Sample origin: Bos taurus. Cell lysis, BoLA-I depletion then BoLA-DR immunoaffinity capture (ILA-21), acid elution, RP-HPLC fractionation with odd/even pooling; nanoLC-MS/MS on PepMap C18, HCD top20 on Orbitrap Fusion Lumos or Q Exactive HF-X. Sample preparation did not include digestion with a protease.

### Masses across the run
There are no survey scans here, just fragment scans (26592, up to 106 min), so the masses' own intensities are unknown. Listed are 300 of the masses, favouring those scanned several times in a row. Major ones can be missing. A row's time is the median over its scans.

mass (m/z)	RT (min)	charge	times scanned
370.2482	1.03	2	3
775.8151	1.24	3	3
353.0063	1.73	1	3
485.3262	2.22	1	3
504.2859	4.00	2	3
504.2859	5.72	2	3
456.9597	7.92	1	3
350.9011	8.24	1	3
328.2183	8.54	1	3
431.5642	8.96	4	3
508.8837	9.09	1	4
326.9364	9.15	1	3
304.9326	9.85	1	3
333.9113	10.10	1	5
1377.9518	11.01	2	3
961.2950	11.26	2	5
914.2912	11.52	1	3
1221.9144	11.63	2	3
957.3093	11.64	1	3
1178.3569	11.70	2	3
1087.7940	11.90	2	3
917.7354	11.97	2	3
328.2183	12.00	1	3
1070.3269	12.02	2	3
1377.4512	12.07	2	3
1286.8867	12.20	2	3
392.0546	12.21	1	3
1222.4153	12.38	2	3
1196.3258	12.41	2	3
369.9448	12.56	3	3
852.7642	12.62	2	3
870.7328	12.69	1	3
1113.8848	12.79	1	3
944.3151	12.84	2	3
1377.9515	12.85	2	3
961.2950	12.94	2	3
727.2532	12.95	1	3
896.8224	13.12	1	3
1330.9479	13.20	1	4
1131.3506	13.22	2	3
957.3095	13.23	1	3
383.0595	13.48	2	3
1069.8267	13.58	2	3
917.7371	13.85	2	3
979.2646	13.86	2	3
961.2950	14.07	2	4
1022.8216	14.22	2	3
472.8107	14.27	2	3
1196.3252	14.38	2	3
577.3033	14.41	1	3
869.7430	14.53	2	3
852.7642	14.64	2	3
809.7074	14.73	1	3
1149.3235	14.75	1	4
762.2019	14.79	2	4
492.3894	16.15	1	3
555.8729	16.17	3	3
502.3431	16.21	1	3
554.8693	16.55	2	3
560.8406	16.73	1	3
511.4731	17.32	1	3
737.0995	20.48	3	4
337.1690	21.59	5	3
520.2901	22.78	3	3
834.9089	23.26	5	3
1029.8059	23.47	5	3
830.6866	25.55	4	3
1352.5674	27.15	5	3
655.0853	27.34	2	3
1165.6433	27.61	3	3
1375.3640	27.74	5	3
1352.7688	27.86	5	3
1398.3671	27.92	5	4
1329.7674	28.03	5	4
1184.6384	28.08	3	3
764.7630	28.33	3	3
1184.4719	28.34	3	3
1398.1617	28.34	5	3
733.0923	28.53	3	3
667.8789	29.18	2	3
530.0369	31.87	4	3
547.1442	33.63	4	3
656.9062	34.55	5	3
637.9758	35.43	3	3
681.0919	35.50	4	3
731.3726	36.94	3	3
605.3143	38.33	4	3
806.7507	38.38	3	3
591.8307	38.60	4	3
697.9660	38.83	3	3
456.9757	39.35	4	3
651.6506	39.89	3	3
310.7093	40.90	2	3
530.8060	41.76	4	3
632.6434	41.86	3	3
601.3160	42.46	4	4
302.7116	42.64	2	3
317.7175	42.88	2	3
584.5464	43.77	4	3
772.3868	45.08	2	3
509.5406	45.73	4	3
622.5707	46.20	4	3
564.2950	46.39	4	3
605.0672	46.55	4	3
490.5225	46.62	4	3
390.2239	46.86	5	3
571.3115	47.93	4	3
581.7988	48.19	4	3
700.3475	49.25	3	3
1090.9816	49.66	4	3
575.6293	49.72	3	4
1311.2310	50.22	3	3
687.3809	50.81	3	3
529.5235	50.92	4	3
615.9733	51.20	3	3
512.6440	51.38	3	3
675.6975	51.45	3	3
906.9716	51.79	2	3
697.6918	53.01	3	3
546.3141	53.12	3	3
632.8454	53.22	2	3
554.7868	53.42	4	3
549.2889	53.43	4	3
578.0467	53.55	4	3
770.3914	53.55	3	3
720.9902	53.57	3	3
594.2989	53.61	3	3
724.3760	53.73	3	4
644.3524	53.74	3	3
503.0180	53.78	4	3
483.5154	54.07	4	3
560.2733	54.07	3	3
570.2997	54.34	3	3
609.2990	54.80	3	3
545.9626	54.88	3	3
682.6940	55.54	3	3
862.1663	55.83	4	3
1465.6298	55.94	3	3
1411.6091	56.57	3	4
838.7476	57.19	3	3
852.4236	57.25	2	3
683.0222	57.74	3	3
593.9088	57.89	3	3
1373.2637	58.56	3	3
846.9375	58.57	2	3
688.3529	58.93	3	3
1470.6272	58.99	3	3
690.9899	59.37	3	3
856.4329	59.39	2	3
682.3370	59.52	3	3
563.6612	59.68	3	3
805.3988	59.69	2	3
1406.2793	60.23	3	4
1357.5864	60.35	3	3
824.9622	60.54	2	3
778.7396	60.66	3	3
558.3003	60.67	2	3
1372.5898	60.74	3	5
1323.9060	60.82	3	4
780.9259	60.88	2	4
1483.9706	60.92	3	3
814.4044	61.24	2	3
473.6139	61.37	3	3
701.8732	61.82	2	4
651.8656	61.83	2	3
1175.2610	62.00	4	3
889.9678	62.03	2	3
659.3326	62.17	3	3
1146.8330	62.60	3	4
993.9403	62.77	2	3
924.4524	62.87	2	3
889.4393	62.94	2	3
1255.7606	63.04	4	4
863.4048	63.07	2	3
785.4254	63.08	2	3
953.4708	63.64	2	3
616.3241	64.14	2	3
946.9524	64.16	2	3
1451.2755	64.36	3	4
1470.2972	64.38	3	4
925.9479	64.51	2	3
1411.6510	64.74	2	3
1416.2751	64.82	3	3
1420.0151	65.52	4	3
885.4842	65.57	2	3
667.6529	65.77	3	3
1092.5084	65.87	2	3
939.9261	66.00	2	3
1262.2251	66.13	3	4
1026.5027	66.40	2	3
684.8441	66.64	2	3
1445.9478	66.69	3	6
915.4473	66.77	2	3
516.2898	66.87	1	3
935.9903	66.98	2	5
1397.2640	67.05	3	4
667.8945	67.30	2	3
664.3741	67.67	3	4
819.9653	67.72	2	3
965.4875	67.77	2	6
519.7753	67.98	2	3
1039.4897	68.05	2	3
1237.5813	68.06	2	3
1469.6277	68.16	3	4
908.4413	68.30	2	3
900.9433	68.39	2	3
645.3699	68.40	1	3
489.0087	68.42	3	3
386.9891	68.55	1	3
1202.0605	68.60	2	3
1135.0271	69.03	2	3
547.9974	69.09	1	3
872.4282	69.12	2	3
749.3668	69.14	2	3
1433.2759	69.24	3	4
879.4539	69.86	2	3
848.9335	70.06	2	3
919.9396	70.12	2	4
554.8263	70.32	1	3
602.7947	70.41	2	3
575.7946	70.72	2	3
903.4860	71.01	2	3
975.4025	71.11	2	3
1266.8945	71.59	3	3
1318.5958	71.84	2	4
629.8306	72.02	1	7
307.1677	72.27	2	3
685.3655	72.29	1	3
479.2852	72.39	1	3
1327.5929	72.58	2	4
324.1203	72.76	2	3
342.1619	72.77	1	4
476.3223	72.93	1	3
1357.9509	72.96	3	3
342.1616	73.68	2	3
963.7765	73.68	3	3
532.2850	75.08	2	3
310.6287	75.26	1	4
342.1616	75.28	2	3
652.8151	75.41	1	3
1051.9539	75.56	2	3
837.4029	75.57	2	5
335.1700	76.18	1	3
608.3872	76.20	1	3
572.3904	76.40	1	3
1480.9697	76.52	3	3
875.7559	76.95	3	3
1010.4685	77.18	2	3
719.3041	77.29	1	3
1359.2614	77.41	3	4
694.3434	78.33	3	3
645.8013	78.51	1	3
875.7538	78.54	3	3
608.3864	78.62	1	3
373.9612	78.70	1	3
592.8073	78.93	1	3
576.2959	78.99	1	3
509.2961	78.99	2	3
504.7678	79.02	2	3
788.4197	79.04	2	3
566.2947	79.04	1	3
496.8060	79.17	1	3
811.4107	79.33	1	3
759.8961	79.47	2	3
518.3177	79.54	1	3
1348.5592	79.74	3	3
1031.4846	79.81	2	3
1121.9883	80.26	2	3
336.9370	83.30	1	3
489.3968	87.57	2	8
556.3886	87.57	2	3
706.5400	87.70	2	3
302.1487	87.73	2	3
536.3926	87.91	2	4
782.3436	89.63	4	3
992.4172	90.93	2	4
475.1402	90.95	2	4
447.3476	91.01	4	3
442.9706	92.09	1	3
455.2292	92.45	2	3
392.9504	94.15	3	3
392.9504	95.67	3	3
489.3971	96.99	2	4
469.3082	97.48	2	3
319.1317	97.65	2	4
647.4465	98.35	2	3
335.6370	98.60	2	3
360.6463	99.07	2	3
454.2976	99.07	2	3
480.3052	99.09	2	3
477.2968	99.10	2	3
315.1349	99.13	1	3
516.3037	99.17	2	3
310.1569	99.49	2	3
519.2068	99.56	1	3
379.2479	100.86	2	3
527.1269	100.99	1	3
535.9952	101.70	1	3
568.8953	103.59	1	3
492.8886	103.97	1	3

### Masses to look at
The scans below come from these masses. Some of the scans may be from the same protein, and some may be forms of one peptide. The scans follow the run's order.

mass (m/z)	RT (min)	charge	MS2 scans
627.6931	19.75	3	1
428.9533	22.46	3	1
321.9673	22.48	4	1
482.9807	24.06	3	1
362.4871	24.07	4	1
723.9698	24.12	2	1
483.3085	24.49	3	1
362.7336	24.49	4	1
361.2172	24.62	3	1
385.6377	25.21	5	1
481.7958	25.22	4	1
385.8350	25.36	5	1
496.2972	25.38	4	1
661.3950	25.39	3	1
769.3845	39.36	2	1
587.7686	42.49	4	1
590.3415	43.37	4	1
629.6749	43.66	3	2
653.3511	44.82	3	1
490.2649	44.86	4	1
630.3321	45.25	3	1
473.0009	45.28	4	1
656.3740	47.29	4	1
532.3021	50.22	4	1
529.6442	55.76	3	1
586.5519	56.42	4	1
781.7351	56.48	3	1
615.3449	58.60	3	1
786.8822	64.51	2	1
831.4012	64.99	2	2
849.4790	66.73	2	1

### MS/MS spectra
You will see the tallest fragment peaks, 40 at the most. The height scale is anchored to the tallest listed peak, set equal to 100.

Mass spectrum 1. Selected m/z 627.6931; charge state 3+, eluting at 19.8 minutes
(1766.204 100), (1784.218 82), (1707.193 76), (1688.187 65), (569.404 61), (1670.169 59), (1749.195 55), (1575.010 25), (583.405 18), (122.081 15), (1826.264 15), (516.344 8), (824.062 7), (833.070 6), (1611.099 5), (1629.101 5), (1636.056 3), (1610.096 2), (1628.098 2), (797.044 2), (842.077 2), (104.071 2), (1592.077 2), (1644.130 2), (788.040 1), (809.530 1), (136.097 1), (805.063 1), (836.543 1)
Peak assignments: none made
Potential peptides: no reliable match

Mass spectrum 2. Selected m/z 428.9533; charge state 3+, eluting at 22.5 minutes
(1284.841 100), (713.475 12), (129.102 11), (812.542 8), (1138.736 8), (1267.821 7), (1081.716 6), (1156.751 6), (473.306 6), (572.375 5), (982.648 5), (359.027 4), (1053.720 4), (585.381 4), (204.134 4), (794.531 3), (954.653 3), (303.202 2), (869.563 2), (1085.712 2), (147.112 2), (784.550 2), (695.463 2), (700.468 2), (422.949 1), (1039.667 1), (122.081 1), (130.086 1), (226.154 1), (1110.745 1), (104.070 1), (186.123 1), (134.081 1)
Peak assignments: y1 +K 147.112, y2 +G 204.134, y3 +V 303.202, y5 +GI 473.306, y6 +V 572.375, y7 +K 700.468, y10 +RTK 1085.712, b5 585.381, b6 +K 713.475, b7 +V 812.542, b8 +G 869.563, b9 +I 982.648, b10 +V 1081.716, b11 +G 1138.736, y1-H2O 129.102, y1-NH3 130.086, y2-H2O 186.123, b6-H2O 695.463, b7-H2O 794.531, a7 784.550, a9 954.653, a10 1053.720, a11 1110.745, precursor-H2O+++ 422.949, precursor 1284.841
Potential peptides:
#1 AKRTKKVGIVGK (99%)
Source protein: Large ribosomal subunit protein eL43 (RPL37A, Q3MIC0)

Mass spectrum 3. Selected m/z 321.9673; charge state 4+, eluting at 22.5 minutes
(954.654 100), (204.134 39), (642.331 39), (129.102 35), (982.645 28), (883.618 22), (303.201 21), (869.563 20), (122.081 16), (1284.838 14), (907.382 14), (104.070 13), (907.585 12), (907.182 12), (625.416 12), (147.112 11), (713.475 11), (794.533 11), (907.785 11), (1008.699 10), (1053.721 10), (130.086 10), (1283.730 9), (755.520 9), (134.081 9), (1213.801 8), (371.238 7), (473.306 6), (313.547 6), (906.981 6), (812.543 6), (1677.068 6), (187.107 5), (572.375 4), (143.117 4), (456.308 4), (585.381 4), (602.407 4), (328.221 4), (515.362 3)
Same neutral mass as scan 2, in a different charge state and at about the same time. Shared peaks include scan 2's b7, b8, b9, y1, y2, y3, y5 and y6.
Peak assignments: y1 +K 147.112, y2 +G 204.134, y3 +V 303.201, y5 +GI 473.306, y6 +V 572.375, y11 1213.801, b5 585.381, b6 +K 713.475, b7 +V 812.543, b8 +G 869.563, b9 +I 982.645, b9+++ 328.221, y1-H2O 129.102, y1-NH3 130.086, y2-NH3 187.107, y9-H2O++ 456.308, b7-H2O 794.533, a9 954.654, precursor 1284.838
Potential peptides:
#1 AKRTKKVGIVGK (99%)
Source protein: Large ribosomal subunit protein eL43 (RPL37A, Q3MIC0)

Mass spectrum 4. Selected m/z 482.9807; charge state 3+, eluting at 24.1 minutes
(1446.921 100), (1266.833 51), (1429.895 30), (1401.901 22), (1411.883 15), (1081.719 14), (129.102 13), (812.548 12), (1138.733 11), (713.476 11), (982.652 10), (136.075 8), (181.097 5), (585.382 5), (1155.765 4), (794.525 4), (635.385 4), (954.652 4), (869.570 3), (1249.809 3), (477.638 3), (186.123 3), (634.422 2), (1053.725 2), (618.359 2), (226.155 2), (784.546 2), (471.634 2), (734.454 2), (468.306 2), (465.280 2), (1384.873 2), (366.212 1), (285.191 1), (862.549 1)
Compared with scan 3, this peptide measures about 162.08 Da heavier. The peaks in common include that scan's b5, b6, b7, b8 and b9. Moved by the same mass: that scan's y2 to 366.212 (y3 here), y3 to 465.280 (y4 here), y5 to 635.385 (y6 here), y6 to 734.454 (y7 here).
Peak assignments: y1 +Y-(amid) 181.097, y3 +GK 366.212, y4 +V 465.280, y6 +GI 635.385, y7 +V 734.454, y8 +K 862.549, b5 585.382, b6 +K 713.476, b7 +V 812.548, b8 +G 869.570, b9 +I 982.652, b10 +V 1081.719, b11 +G 1138.733, b12 +K 1266.833, y6-NH3 618.359, b12-NH3 1249.809, a7 784.546, a9 954.652, a10 1053.725, precursor 1446.921, int GK 186.123, int KVG 285.191, Imm-Y 136.075
Potential peptides:
#1 AKRTKKVGIVGKY-(amid) (99%)
Source protein: Large ribosomal subunit protein eL43 (RPL37A, Q3MIC0)

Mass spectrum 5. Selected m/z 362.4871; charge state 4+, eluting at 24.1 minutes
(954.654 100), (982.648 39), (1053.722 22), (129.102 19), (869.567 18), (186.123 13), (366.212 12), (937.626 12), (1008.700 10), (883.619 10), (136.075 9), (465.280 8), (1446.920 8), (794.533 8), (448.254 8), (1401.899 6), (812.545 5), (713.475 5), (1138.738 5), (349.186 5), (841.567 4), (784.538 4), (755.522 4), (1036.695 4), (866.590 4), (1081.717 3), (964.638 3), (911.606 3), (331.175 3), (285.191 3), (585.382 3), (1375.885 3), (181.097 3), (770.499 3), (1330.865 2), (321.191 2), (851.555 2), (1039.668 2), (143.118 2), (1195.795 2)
Same neutral mass as scan 4, at another charge and at about the same time. Shared peaks include scan 4's b7, b8, b9, b10, b11, y1, y3 and y4.
Peak assignments: y1 +Y-(amid) 181.097, y3 +GK 366.212, y4 +V 465.280, y12 1375.885, b5 585.382, b6 +K 713.475, b7 +V 812.545, b8 +G 869.567, b9 +I 982.648, b10 +V 1081.717, b11 +G 1138.738, y3-NH3 349.186, y4-NH3 448.254, b7-H2O 794.533, b8-H2O 851.555, b9-H2O 964.638, a8 841.567, a9 954.654, a10 1053.722, precursor 1446.920, int KVG 285.191, Imm-Y 136.075
Potential peptides:
#1 AKRTKKVGIVGKY-(amid) (99%)
Source protein: Large ribosomal subunit protein eL43 (RPL37A, Q3MIC0)

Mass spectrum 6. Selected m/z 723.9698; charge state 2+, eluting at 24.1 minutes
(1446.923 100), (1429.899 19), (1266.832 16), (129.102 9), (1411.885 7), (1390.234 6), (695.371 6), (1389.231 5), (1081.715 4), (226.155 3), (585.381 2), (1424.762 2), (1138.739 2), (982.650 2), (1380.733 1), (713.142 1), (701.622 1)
The same neutral mass as scan 4, at another charge and at about the same time. Shared peaks include scan 4's b5, b9, b10, b11 and b12.
Peak assignments: b5 585.381, b9 982.650, b10 +V 1081.715, b11 +G 1138.739, b12 +K 1266.832, precursor 1446.923
Potential peptides:
#1 AKRTKKVGIVGKY-(amid) (90%)
Source protein: Large ribosomal subunit protein eL43 (RPL37A, Q3MIC0)

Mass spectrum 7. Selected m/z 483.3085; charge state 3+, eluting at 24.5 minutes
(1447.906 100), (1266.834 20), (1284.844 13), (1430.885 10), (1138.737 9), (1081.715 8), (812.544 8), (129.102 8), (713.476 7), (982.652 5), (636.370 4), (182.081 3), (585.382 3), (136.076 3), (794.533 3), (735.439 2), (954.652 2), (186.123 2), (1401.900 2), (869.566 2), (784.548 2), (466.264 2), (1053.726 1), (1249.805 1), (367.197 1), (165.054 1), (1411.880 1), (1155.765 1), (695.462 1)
Compared with scan 6, this peptide measures about 0.98 Da heavier. Shared peaks include that scan's b5, b9, b10, b11 and b12.
Peak assignments: y1 +Y 182.081, y3 +GK 367.197, y4 +V 466.264, y6 +GI 636.370, y7 +V 735.439, b5 585.382, b6 +K 713.476, b7 +V 812.544, b8 +G 869.566, b9 +I 982.652, b10 +V 1081.715, b11 +G 1138.737, b12 +K 1266.834, b6-H2O 695.462, b7-H2O 794.533, b12-NH3 1249.805, a7 784.548, a9 954.652, a10 1053.726, precursor 1447.906, Imm-Y 136.076
Potential peptides:
#1 AKRTKKVGIVGKY (99%)
Source protein: Large ribosomal subunit protein eL43 (RPL37A, Q3MIC0)

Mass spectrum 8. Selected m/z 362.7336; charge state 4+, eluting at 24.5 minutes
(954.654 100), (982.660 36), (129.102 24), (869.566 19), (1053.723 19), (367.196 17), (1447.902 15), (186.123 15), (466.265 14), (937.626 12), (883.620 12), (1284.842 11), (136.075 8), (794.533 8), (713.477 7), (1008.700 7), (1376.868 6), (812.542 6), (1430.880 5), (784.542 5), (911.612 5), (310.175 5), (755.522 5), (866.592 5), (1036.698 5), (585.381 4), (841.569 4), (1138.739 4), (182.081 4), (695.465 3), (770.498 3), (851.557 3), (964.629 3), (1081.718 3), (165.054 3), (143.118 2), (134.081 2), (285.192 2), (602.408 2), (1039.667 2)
The same neutral mass as scan 7, at another charge and at about the same time. Shared peaks include that scan's b6, b7, b8, b10, b11, y1, y3 and y4.
Peak assignments: y1 +Y 182.081, y2 +K 310.175, y3 +G 367.196, y4 +V 466.265, y12 1376.868, b5 585.381, b6 +K 713.477, b7 +V 812.542, b8 +G 869.566, b10 +IV 1081.718, b11 +G 1138.739, b6-H2O 695.465, b7-H2O 794.533, b8-H2O 851.557, a8 841.569, a10 1053.723, precursor 1447.902, int KVG 285.192, Imm-Y 136.075
Potential peptides:
#1 AKRTKKVGIVGKY (99%)
Source protein: Large ribosomal subunit protein eL43 (RPL37A, Q3MIC0)

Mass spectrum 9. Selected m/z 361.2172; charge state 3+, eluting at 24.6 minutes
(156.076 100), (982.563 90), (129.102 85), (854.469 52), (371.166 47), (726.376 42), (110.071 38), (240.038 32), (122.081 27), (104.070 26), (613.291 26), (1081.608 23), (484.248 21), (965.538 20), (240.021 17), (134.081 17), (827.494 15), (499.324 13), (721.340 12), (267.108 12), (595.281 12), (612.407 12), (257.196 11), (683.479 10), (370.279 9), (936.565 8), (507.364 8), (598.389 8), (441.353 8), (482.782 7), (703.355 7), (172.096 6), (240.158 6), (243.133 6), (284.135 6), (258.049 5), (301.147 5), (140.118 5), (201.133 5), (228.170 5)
Peak assignments: y1 +H 156.076, y2 +Q 284.135, y3 +S 371.166, y4 +I 484.248, y5 +E 613.291, y6 +I 726.376, y7 +K 854.469, y8 +K 982.563, b2 +VK 228.170, b5 +KIE 598.389, y2-NH3 267.108, y5-H2O 595.281, y8-NH3 965.538, y8-H2O++ 482.782, int IE 243.133, int KK 257.196, int KKI 370.279, int KKIE 499.324, Imm-H 110.071
Potential peptides:
#1 VKKIEISQH (99%)
Source protein: Large ribosomal subunit protein eL43 (RPL37A, Q3MIC0)

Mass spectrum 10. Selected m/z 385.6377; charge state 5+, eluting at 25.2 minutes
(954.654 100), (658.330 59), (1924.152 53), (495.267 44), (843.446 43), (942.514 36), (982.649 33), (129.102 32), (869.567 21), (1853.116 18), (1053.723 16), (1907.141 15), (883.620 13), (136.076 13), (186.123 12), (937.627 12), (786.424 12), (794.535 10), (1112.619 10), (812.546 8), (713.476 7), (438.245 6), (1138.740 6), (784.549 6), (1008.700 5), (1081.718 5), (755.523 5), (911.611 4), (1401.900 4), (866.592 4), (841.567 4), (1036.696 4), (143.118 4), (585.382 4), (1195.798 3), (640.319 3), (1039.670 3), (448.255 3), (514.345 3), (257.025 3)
Relative to scan 6, the neutral mass is about 477.23 Da heavier. Shared peaks include scan 6's b5, b9, b10 and b11.
Peak assignments: y3 +TRY-(amid) 438.245, y4 +G 495.267, y5 +Y 658.330, y6 +K 786.424, y7 +G 843.446, y8 +V 942.514, y10 +GI 1112.619, y16 1853.116, b5 585.382, b6 +K 713.476, b7 +V 812.546, b8 +G 869.567, b9 +I 982.649, b10 +V 1081.718, b11 +G 1138.740, y5-H2O 640.319, b7-H2O 794.535, a7 784.549, a8 841.567, a9 954.654, a10 1053.723, precursor 1924.152, int GK 186.123, int VGKY 448.255, int KRTK 514.345, Imm-Y 136.076
Potential peptides:
#1 AKRTKKVGIVGKYGTRY-(amid) (99%)
Source protein: Large ribosomal subunit protein eL43 (RPL37A, Q3MIC0)

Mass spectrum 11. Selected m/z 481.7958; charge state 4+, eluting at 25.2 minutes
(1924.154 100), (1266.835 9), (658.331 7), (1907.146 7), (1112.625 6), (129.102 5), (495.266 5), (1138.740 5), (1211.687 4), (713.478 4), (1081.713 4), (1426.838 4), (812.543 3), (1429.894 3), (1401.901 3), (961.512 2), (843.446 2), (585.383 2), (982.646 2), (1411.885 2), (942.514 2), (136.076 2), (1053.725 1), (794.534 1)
Same neutral mass as scan 10, at another charge and at about the same time. Shared peaks include that scan's b9, b10, b11, y4, y5, y7, y8 and y10.
Peak assignments: y4 495.266, y5 +Y 658.331, y7 +GK 843.446, y8 +V 942.514, y10 +GI 1112.625, y11 +V 1211.687, b5 585.383, b6 +K 713.478, b7 +V 812.543, b9 +GI 982.646, b10 +V 1081.713, b11 +G 1138.740, b12 +K 1266.835, b13 +Y 1429.894, b7-H2O 794.534, b13-H2O 1411.885, a10 1053.725, a13 1401.901, precursor 1924.154, Imm-Y 136.076
Potential peptides:
#1 AKRTKKVGIVGKYGTRY-(amid) (99%)
Source protein: Large ribosomal subunit protein eL43 (RPL37A, Q3MIC0)

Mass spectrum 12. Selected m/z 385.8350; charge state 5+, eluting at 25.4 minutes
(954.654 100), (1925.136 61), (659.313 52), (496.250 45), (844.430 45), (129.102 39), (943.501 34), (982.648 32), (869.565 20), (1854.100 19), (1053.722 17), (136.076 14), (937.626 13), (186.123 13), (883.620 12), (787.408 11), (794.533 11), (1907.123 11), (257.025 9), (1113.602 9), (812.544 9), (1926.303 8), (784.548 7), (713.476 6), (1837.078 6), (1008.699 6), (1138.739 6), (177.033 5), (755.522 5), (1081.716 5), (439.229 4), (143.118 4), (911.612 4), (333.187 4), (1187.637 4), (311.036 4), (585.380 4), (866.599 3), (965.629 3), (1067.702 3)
Compared with scan 11, the neutral mass is about 0.98 Da heavier. Shared peaks include that scan's b5, b6, b7, b9, b10 and b11. Moved by the same mass: scan 11's y4 to 496.250, y5 to 659.313, y7 to 844.430, y8 to 943.501, y10 to 1113.602.
Peak assignments: y3 +TRY 439.229, y4 +G 496.250, y5 +Y 659.313, y6 +K 787.408, y7 +G 844.430, y8 +V 943.501, y10 +GI 1113.602, y16 1854.100, b5 585.380, b6 +K 713.476, b7 +V 812.544, b8 +G 869.565, b9 +I 982.648, b10 +V 1081.716, b11 +G 1138.739, y16-NH3 1837.078, b7-H2O 794.533, b9-NH3 965.629, a7 784.548, a9 954.654, a10 1053.722, precursor 1925.136, int GK 186.123, Imm-Y 136.076
Potential peptides:
#1 AKRTKKVGIVGKYGTRY (99%)
Source protein: Large ribosomal subunit protein eL43 (RPL37A, Q3MIC0)

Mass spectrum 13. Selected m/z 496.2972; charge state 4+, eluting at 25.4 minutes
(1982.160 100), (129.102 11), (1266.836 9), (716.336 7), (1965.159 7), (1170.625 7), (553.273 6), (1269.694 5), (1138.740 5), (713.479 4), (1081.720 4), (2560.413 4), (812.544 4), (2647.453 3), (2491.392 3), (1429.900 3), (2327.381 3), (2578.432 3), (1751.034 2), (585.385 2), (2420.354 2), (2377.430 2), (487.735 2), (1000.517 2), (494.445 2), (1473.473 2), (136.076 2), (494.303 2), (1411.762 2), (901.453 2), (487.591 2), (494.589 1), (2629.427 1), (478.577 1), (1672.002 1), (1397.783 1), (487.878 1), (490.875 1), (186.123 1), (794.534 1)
Relative to scan 12, the neutral mass is about 57.02 Da heavier. Recurring here: scan 12's b5, b6, b7, b10 and b11. Shifted by that mass: scan 12's y4 to 553.273 (y5 here), y5 to 716.336 (y6 here), y7 to 901.453 (y8 here), y8 to 1000.517 (y9 here), y10 to 1170.625 (y11 here).
Peak assignments: y5 553.273, y6 +Y 716.336, y8 +GK 901.453, y9 +V 1000.517, y11 +GI 1170.625, y12 +V 1269.694, y13 +K 1397.783, b5 585.385, b6 +K 713.479, b7 +V 812.544, b10 +GIV 1081.720, b11 +G 1138.740, b12 +K 1266.836, b13 +Y 1429.900, b7-H2O 794.534, precursor 1982.160, Imm-Y 136.076
Potential peptides:
#1 AKRTKKVGIVGKYGTRYG (90%)
Source protein: Large ribosomal subunit protein eL43 (RPL37A, Q3MIC0)

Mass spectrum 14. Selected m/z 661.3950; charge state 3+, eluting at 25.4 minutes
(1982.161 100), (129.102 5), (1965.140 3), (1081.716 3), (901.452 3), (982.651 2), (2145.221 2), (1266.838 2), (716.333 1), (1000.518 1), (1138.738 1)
Same neutral mass as scan 13, in a different charge state and at about the same time. Shared peaks include that scan's b10, b11, b12, y6, y8 and y9.
Peak assignments: y6 716.333, y8 +GK 901.452, y9 +V 1000.518, b9 982.651, b10 +V 1081.716, b11 +G 1138.738, b12 +K 1266.838, precursor 1982.161
Potential peptides:
#1 AKRTKKVGIVGKYGTRYG (60%)
Source protein: Large ribosomal subunit protein eL43 (RPL37A, Q3MIC0), if the peptide is right

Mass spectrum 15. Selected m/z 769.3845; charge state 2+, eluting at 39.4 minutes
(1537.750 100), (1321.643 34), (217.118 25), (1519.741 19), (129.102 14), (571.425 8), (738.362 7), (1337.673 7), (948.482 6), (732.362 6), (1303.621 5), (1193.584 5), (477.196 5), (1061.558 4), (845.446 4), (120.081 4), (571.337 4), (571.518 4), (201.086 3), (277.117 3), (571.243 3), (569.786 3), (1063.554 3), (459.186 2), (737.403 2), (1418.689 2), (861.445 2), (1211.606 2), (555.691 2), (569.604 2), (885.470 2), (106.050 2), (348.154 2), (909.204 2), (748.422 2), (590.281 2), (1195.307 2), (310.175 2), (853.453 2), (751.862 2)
Peak assignments: y2 +PT 217.118, y7 861.445, y8 +S 948.482, y9 +I 1061.558, y11 +FE 1337.673, b2 +EA 201.086, b3 +F 348.154, b4 +E 477.196, b5 +I 590.281, b10 1193.584, b11 +Q 1321.643, b12 +P 1418.689, b4-H2O 459.186, b11-H2O 1303.621, precursor 1537.750, Imm-F 120.081
Potential peptides:
#1 EAFEISKKEMQPT (99%)
Source protein: 14-3-3 protein beta/alpha (YWHAB, P68250) (or a close relative)

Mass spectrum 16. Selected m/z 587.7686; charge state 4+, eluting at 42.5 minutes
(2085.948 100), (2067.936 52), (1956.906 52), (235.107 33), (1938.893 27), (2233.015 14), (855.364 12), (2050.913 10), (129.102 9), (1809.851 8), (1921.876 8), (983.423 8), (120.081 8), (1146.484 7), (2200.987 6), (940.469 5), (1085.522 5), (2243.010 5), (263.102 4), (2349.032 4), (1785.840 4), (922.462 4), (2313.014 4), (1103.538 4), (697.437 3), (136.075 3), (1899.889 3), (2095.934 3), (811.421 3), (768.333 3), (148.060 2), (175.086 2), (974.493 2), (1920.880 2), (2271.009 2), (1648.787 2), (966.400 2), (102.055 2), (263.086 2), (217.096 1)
Peak assignments: y1 +E 148.060, y2 +D 263.086, y6 768.333, y7 +S 855.364, y8 +Q 983.423, y9 +Y 1146.484, y13 1648.787, y14 +H 1785.840, y15 +N 1899.889, y16 +G 1956.906, y18 +FE 2233.015, b2 +DF 263.102, b17 2085.948, b18 +D 2200.987, y8-NH3 966.400, y16-H2O 1938.893, a2 235.107, Imm-E 102.055, Imm-F 120.081, Imm-Y 136.075
Potential peptides:
#1 DFEGNHRFAKYQSFRMADE (99%)
Source protein: Ficolin-2 (FCN2, Q5I2E5)

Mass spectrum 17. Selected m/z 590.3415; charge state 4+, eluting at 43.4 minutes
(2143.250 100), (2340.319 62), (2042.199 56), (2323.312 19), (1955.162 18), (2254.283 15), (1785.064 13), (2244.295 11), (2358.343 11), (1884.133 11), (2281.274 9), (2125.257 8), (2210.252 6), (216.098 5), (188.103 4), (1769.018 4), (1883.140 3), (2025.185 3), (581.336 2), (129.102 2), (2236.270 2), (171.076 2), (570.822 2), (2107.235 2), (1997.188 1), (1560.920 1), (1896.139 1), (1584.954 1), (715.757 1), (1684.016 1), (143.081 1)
Peak assignments: y13 1584.954, y14 +V 1684.016, y15 +T 1785.064, y16 +V 1884.133, y17 +A 1955.162, y18 +S 2042.199, y19 +T 2143.250, y20 +T 2244.295, b2 +NT 216.098, y18-NH3 2025.185, a2 188.103, precursor 2358.343
Potential peptides:
#1 NTTSAVTVKSAIRRLKELKDQ (90%)
Source protein: Large ribosomal subunit protein eL43 (RPL37A, Q3MIC0)

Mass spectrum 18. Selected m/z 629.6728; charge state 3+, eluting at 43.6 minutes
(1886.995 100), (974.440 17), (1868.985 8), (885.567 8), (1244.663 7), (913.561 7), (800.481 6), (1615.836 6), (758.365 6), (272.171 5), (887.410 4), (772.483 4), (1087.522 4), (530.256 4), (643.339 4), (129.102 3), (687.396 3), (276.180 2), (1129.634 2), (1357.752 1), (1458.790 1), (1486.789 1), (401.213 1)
Peak assignments: y2 +PR 272.171, y3 +E 401.213, y4 +E 530.256, y5 +L 643.339, y6 +D 758.365, y7 +E 887.410, y8 +S 974.440, y9 +I 1087.522, b6 687.396, b7 +L 800.481, b8 +I 913.561, b10 +SE 1129.634, b11 +D 1244.663, b12 +L 1357.752, b13 +E 1486.789, b14 +E 1615.836, a7 772.483, a8 885.567, a13 1458.790, precursor 1886.995
Potential peptides:
#1 GTMRKILISEDLEEPR (99%)
Source protein: Low-density lipoprotein receptor-related protein (LRP6, A0AAA9SKW4)

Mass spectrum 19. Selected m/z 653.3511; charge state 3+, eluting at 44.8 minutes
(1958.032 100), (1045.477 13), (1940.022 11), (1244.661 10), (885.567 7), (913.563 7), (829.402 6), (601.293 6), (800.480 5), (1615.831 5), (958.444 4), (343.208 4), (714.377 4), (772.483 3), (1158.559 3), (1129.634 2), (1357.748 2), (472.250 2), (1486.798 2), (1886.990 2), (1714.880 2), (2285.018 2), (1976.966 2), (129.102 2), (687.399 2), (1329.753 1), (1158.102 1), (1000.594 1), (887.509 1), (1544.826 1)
Against scan 18, the neutral mass is about 71.03 Da heavier. Recurring here: that scan's b6, b7, b8, b10, b11, b12, b13 and b14. Moved by the same mass: scan 18's y2 to 343.208 (y3 here), y3 to 472.250 (y4 here), y4 to 601.293 (y5 here), y5 to 714.377 (y6 here), y6 to 829.402 (y7 here).
Peak assignments: y3 +PRA 343.208, y4 +E 472.250, y5 +E 601.293, y6 +L 714.377, y7 +D 829.402, y8 +E 958.444, y9 +S 1045.477, y10 +I 1158.559, b6 687.399, b7 +L 800.480, b8 +I 913.563, b9 +S 1000.594, b10 +E 1129.634, b11 +D 1244.661, b12 +L 1357.748, b13 +E 1486.798, b14 +E 1615.831, a7 772.483, a8 885.567, a12 1329.753, precursor 1958.032
Potential peptides:
#1 GTMRKILISEDLEEPRA (99%)
Source protein: Low-density lipoprotein receptor-related protein (LRP6, A0AAA9SKW4)

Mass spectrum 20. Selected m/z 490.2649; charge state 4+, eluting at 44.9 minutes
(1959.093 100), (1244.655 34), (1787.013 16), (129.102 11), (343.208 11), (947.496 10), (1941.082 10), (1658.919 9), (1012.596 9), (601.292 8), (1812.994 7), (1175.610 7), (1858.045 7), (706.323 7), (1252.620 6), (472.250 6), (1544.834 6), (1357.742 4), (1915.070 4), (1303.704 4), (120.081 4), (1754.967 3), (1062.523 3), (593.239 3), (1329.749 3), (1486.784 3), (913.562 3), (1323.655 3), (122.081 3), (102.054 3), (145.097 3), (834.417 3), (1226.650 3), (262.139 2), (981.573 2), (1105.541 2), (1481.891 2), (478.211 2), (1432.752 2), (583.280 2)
The same neutral mass as scan 19, at another charge and at about the same time. The peaks in common include that scan's b8, b11, b12, b13, y3, y4 and y5.
Peak assignments: y3 +PRA 343.208, y4 +E 472.250, y5 +E 601.292, b8 913.562, b11 +SED 1244.655, b12 +L 1357.742, b13 +E 1486.784, y5-H2O 583.280, b11-H2O 1226.650, a12 1329.749, Imm-E 102.054
Potential peptides:
#1 GTMRKILISEDLEEPRA (90%)
Source protein: Low-density lipoprotein receptor-related protein (LRP6, A0AAA9SKW4)

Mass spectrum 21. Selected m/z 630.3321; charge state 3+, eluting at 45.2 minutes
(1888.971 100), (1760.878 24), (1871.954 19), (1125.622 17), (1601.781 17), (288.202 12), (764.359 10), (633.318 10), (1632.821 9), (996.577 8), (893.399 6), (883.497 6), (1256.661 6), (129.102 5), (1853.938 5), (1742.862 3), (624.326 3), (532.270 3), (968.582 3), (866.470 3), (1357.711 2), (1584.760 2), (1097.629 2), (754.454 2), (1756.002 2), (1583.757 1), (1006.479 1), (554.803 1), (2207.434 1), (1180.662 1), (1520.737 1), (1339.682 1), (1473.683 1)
Peak assignments: y2 +IR 288.202, y4 +ED 532.270, y5 +T 633.318, y6 +M 764.359, y7 +E 893.399, y8 +L 1006.479, y13 1632.821, y14 +Q 1760.878, b6 754.454, b7 +E 883.497, b8 +L 996.577, b9 +E 1125.622, b10 +M 1256.661, b11 +T 1357.711, b13 +ED 1601.781, y14-H2O 1742.862, b7-NH3 866.470, b9-NH3++ 554.803, b13-H2O 1583.757, b13-NH3 1584.760, a8 968.582, a9 1097.629, precursor-H2O+++ 624.326, precursor 1888.971
Potential peptides:
#1 KQLRVEELEMTEDIR (99%)
Source protein: Golgi apparatus protein 1 (GLG1, A0AAA9SE43)

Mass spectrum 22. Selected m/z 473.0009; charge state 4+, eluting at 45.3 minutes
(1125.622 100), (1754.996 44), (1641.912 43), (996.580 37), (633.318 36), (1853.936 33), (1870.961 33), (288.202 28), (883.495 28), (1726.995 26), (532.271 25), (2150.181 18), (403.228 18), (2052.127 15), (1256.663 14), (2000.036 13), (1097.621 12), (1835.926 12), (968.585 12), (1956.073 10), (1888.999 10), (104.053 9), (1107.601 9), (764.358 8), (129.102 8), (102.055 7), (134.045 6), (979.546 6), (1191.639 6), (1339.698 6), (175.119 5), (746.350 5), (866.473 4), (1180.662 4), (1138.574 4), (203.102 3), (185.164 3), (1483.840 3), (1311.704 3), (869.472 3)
The same neutral mass as scan 21, at another charge and at about the same time. Recurring here: scan 21's b7, b8, b9, b10, y2, y4, y5 and y6.
Peak assignments: y1 +R 175.119, y2 +I 288.202, y3 +D 403.228, y4 +E 532.271, y5 +T 633.318, y6 +M 764.358, b7 883.495, b8 +L 996.580, b9 +E 1125.622, b10 +M 1256.663, y6-H2O 746.350, b7-NH3 866.473, b8-NH3 979.546, b11-H2O 1339.698, a8 968.585, a9 1097.621, Imm-E 102.055, Imm-M 104.053
Potential peptides:
#1 KQLRVEELEMTEDIR (99%)
Source protein: Golgi apparatus protein 1 (GLG1, A0AAA9SE43)

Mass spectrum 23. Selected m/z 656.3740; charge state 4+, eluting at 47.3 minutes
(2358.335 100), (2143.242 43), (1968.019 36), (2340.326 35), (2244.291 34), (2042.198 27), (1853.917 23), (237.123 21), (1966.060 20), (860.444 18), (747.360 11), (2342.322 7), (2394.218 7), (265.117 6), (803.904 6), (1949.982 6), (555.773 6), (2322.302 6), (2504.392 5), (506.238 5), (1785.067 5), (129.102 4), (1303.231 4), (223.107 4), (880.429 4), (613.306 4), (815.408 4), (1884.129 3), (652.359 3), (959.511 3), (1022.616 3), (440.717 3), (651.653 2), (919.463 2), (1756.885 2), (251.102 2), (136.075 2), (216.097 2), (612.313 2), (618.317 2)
Compared with scan 17, the neutral mass is about 264.13 Da heavier. The peaks in common include that scan's y15, y16, y18, y19 and y20.
Peak assignments: y15 1785.067, y16 +V 1884.129, y18 +SA 2042.198, y19 +T 2143.242, y20 +T 2244.291, y21 +N 2358.335, b2 +TY 265.117, y21-H2O 2340.326, y22-NH3 2504.392, b12-H2O++ 618.317, a2 237.123, int NT 216.097, Imm-Y 136.075
Potential peptides:
#1 TYNTTSAVTVKSAIRRLKELKDQ (90%)
Source protein: Large ribosomal subunit protein eL43 (RPL37A, Q3MIC0)
Another precursor seems to contribute: SYLIHEHMVITDRIEN/3 at m/z 657.33, with b2 251.102, y6 747.360, y7 860.444, b7 880.429, y8 959.511

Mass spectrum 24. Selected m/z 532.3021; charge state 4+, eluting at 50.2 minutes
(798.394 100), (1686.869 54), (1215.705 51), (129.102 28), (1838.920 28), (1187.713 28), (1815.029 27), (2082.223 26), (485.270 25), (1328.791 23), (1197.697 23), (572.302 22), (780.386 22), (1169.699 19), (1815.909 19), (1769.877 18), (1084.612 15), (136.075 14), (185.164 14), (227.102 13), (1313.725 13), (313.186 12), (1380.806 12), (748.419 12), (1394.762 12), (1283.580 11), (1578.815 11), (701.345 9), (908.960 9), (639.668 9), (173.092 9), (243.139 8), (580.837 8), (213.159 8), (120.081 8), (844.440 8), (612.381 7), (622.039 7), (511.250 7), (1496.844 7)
Peak assignments: y2 +PG 173.092, y5 +PSK 485.270, y5++ 243.139, y6 +S 572.302, y7 +E 701.345, y8 +P 798.394, b11 1215.705, b12 +L 1328.791, y8-H2O 780.386, b10-H2O 1084.612, b11-H2O 1197.697, a11 1187.713, int PE 227.102, int PSK 313.186, Imm-F 120.081
Potential peptides:
#1 EQKKLFISAGLLPESPSKPG (90%)
Source protein: Protein GPR108 (GPR108, Q148L1)

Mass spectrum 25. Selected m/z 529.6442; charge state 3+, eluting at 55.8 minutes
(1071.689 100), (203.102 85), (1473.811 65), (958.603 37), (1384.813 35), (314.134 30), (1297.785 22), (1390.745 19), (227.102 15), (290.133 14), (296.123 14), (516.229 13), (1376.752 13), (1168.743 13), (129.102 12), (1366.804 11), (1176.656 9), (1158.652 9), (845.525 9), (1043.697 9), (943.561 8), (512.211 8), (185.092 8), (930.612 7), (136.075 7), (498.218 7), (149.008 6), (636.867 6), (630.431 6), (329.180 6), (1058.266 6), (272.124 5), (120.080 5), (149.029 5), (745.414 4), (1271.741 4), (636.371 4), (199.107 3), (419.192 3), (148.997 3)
Peak assignments: y2 +PS 203.102, y3 +S 290.133, y5 +PE 516.229, b2++ +KK 129.102, b5 +LFI 630.431, b8 +SAG 845.525, b9 +L 958.603, b10 +L 1071.689, b11 +P 1168.743, b12 +E 1297.785, b13 +S 1384.813, y2-H2O 185.092, y3-H2O 272.124, y5-H2O 498.218, b13-H2O 1366.804, a9 930.612, a10 1043.697, int PE-CO 199.107, int PE 227.102, int PES-H2O 296.123, int PES 314.134, int ISAG 329.180, Imm-F 120.080
Potential peptides:
#1 KKLFISAGLLPESPS (99%)
Source protein: Protein GPR108 (GPR108, Q148L1)

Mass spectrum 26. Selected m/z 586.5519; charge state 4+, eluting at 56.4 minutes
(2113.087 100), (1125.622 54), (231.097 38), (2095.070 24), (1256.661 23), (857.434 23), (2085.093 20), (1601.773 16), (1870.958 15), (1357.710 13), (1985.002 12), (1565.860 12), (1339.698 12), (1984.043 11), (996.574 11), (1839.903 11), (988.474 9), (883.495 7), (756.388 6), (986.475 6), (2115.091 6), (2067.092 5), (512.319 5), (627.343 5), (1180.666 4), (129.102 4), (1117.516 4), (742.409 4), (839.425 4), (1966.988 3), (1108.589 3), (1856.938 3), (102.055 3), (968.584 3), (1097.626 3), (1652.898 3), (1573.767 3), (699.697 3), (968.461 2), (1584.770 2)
Against scan 22, the neutral mass is about 454.20 Da heavier. The peaks in common include scan 22's b7, b8, b9 and b10. Moved by the same mass: scan 22's y2 to 742.409 (y6 here), y3 to 857.434 (y7 here), y4 to 986.475 (y8 here).
Peak assignments: y2 +PD 231.097, y6 742.409, y7 +D 857.434, y8 +E 986.475, b7 883.495, b8 +L 996.574, b9 +E 1125.622, b10 +M 1256.661, b11 +T 1357.710, b13 +ED 1601.773, b15 +IR 1870.958, b16 +L 1984.043, b17 +E 2113.087, y7-H2O 839.425, y8-H2O 968.461, b9-NH3 1108.589, b11-H2O 1339.698, b17-H2O 2095.070, a8 968.584, a9 1097.626, a17 2085.093, int IRLE 512.319, Imm-E 102.055
Potential peptides:
#1 KQLRVEELEMTEDIRLEPD (99%)
Source protein: Golgi apparatus protein 1 (GLG1, A0AAA9SE43)

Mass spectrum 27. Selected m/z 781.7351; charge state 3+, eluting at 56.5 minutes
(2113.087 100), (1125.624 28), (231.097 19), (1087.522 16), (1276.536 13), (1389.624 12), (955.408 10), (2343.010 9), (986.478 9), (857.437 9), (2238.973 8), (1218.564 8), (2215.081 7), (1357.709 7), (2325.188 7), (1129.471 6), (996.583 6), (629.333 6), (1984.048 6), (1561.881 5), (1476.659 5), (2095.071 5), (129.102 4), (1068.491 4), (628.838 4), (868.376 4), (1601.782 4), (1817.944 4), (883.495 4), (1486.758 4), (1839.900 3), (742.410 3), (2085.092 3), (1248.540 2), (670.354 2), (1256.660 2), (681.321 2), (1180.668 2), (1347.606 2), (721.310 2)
Same neutral mass as scan 26, in a different charge state and at about the same time. The peaks in common include scan 26's b11, b13, b16, b17, y2, y6, y7 and y8.
Peak assignments: y2 +PD 231.097, y6 742.410, y7 +D 857.437, y8 +E 986.478, y9 +T 1087.522, y10 +M 1218.564, y11 +E 1347.606, y18 2215.081, b7 883.495, b8 +L 996.583, b9 +E 1125.624, b10 +M 1256.660, b10++ 628.838, b11 +T 1357.709, b12 +E 1486.758, b13 +D 1601.782, b16 +IRL 1984.048, b17 +E 2113.087, b11-H2O++ 670.354, b17-H2O 2095.071, a17 2085.092
Potential peptides:
#1 KQLRVEELEMTEDIRLEPD (99%)
Source protein: Golgi apparatus protein 1 (GLG1, A0AAA9SE43)

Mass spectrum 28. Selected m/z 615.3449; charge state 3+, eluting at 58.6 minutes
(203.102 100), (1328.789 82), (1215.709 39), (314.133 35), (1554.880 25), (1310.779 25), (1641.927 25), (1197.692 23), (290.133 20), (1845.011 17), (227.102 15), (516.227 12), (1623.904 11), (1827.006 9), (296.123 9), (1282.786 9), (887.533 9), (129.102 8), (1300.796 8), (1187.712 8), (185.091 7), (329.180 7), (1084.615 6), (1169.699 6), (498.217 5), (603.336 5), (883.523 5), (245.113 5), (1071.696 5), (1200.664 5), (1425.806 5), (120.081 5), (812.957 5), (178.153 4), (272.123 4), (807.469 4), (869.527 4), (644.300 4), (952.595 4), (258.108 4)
Relative to scan 25, the neutral mass is about 257.10 Da heavier. Recurring here: that scan's y2, y3 and y5. Moved by the same mass: that scan's b5 to 887.533 (b7 here), b9 to 1215.709 (b11 here), b10 to 1328.789 (b12 here), b12 to 1554.880 (b14 here), b13 to 1641.927 (b15 here).
Peak assignments: y2 +PS 203.102, y3 +S 290.133, y5 +PE 516.227, b2 +EQ 258.108, b7 887.533, b11 1215.709, b12 +L 1328.789, b14 +PE 1554.880, b15 +S 1641.927, y2-H2O 185.091, y3-H2O 272.123, y5-H2O 498.217, b7-H2O 869.527, b10-H2O 1084.615, b11-H2O 1197.692, b12-H2O 1310.779, b15-H2O 1623.904, b15-NH3++ 812.957, a11 1187.712, a12 1300.796, int PE 227.102, int PES-H2O 296.123, int PES 314.133, int ISAG 329.180, Imm-F 120.081
Potential peptides:
#1 EQKKLFISAGLLPESPS (90%)
Source protein: Protein GPR108 (GPR108, Q148L1)

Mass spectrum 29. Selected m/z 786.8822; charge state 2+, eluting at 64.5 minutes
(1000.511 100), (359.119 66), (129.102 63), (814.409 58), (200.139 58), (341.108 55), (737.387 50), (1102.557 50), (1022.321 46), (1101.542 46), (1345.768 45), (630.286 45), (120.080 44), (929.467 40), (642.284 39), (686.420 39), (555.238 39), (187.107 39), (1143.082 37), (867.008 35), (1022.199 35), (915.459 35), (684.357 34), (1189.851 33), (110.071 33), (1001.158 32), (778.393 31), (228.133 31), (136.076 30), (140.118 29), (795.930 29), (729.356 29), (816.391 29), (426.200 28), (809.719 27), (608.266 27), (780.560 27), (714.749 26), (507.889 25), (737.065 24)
Peak assignments: y2 +PA 187.107, y6 729.356, y7 +S 816.391, y8 +L 929.467, y9 +A 1000.511, y10 +T 1101.542, b3 +END 359.119, b3-H2O 341.108, b5-H2O 555.238, b10-H2O 1102.557, Imm-H 110.071, Imm-Y 136.076
Potential peptides:
#1 ENDLTALSYLHEPA (99%)
Source protein: Unconventional myosin-Va (MYO5A, G3MZH3)

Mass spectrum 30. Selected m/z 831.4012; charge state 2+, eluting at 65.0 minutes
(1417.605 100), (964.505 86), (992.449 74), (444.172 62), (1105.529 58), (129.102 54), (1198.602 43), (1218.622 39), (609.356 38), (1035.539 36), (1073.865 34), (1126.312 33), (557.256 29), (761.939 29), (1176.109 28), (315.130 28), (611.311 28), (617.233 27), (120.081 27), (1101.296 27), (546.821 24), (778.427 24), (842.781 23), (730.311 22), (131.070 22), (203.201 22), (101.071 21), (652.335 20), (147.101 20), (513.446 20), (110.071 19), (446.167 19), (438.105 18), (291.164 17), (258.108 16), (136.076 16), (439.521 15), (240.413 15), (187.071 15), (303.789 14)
Peak assignments: y5 611.311, y8 +MYS 992.449, y9 +L 1105.529, y10 +L 1218.622, b2 +AD 187.071, b3 +Q 315.130, b4 +E 444.172, b5 +L 557.256, b12 1417.605, b6-H2O 652.335, Imm-Q 101.071, Imm-H 110.071, Imm-Y 136.076
Potential peptides:
#1 ADQELLMYSHDNII (98%)
Source protein: Guanine nucleotide-binding protein G(I)/G(S)/G(T) subunit beta-2 (GNB2, P11017)

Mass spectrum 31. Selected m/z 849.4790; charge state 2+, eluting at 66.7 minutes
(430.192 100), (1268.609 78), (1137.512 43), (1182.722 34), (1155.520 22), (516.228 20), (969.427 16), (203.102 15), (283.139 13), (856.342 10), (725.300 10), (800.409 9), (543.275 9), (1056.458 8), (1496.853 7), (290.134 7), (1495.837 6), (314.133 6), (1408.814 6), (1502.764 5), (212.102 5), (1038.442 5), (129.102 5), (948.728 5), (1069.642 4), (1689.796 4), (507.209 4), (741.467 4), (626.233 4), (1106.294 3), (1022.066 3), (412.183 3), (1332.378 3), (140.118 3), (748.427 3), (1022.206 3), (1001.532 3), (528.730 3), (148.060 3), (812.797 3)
Compared with scan 25, the neutral mass is about 111.03 Da heavier. The peaks in common include scan 25's y2, y3 and y5. Shifted by that mass: that scan's b5 to 741.467 (b6 here), b9 to 1069.642 (b10 here), b10 to 1182.722 (b11 here), b12 to 1408.814 (b13 here), b13 to 1495.837 (b14 here).
Peak assignments: y2 +PS 203.102, y3 +S 290.134, y5 +PE 516.228, b6 741.467, b10 1069.642, b11 +L 1182.722, b13 +PE 1408.814, b14 +S 1495.837, b14++ 748.427, b14 M+1 1496.853
Potential peptides:
#1 (pyro)-QKKLFISAGLLPESPS (90%)
Source protein: Protein GPR108 (GPR108, Q148L1)
Another precursor seems to contribute: ADGNHMVMLSVIPGGAE/2 at m/z 849.40, with y1 148.060, y5 430.192, y6 543.275, b6 626.233, b7 725.300, b8 856.342, b9 969.427, b10 1056.458, b11 1155.520, b12 1268.609

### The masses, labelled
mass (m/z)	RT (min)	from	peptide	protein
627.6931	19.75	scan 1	no label	-
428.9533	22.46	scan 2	AKRTKKVGIVGK	RPL37A
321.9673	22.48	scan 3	AKRTKKVGIVGK	RPL37A
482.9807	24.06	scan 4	AKRTKKVGIVGKY-(amid)	RPL37A
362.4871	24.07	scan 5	AKRTKKVGIVGKY-(amid)	RPL37A
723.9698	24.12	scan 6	AKRTKKVGIVGKY-(amid)	RPL37A
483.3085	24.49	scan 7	AKRTKKVGIVGKY	RPL37A
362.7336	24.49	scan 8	AKRTKKVGIVGKY	RPL37A
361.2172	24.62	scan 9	VKKIEISQH	RPL37A
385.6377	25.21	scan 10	AKRTKKVGIVGKYGTRY-(amid)	RPL37A
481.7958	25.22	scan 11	AKRTKKVGIVGKYGTRY-(amid)	RPL37A
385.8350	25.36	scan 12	AKRTKKVGIVGKYGTRY	RPL37A
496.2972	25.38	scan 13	AKRTKKVGIVGKYGTRYG	RPL37A
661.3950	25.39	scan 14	AKRTKKVGIVGKYGTRYG (uncertain)	RPL37A, if the peptide is right
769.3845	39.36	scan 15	EAFEISKKEMQPT	YWHAB (or a close relative)
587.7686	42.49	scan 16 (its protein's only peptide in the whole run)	DFEGNHRFAKYQSFRMADE	FCN2 (rests on one peptide)
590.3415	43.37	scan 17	NTTSAVTVKSAIRRLKELKDQ	RPL37A
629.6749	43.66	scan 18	GTMRKILISEDLEEPR	LRP6
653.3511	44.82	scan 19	GTMRKILISEDLEEPRA	LRP6
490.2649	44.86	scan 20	GTMRKILISEDLEEPRA	LRP6
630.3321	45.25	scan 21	KQLRVEELEMTEDIR	GLG1
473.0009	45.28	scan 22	KQLRVEELEMTEDIR	GLG1
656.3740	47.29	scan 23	TYNTTSAVTVKSAIRRLKELKDQ	RPL37A
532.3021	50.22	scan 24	EQKKLFISAGLLPESPSKPG	GPR108
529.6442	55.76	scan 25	KKLFISAGLLPESPS	GPR108
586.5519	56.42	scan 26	KQLRVEELEMTEDIRLEPD	GLG1
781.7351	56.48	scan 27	KQLRVEELEMTEDIRLEPD	GLG1
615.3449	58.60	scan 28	EQKKLFISAGLLPESPS	GPR108
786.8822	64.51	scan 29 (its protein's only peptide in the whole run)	ENDLTALSYLHEPA	MYO5A (rests on one peptide)
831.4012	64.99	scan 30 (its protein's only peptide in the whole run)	ADQELLMYSHDNII	GNB2 (rests on one peptide)
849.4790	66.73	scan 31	(pyro)-QKKLFISAGLLPESPS	GPR108

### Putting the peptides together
- Scans 2, 3, 4, 5, 6, 7, 8, 9, 10, 11, 12, 13, 17 and 23: 7 peptides of Large ribosomal subunit protein eL43 (RPL37A, Q3MIC0). These scans cover residues 2-19, 26-34 and 70-92 of its 92 residues. Scan 14 may belong here too.
- Scans 18, 19 and 20: 2 peptides of Low-density lipoprotein receptor-related protein (LRP6, A0AAA9SKW4). These scans cover residues 470-486 of its 1649 residues.
- Scans 21, 22, 26 and 27: 2 peptides of Golgi apparatus protein 1 (GLG1, A0AAA9SE43). These scans cover residues 837-855 of its 1213 residues.
- Scans 24, 25, 28 and 31: 4 peptides of Protein GPR108 (GPR108, Q148L1). These scans cover residues 133-152 of its 548 residues.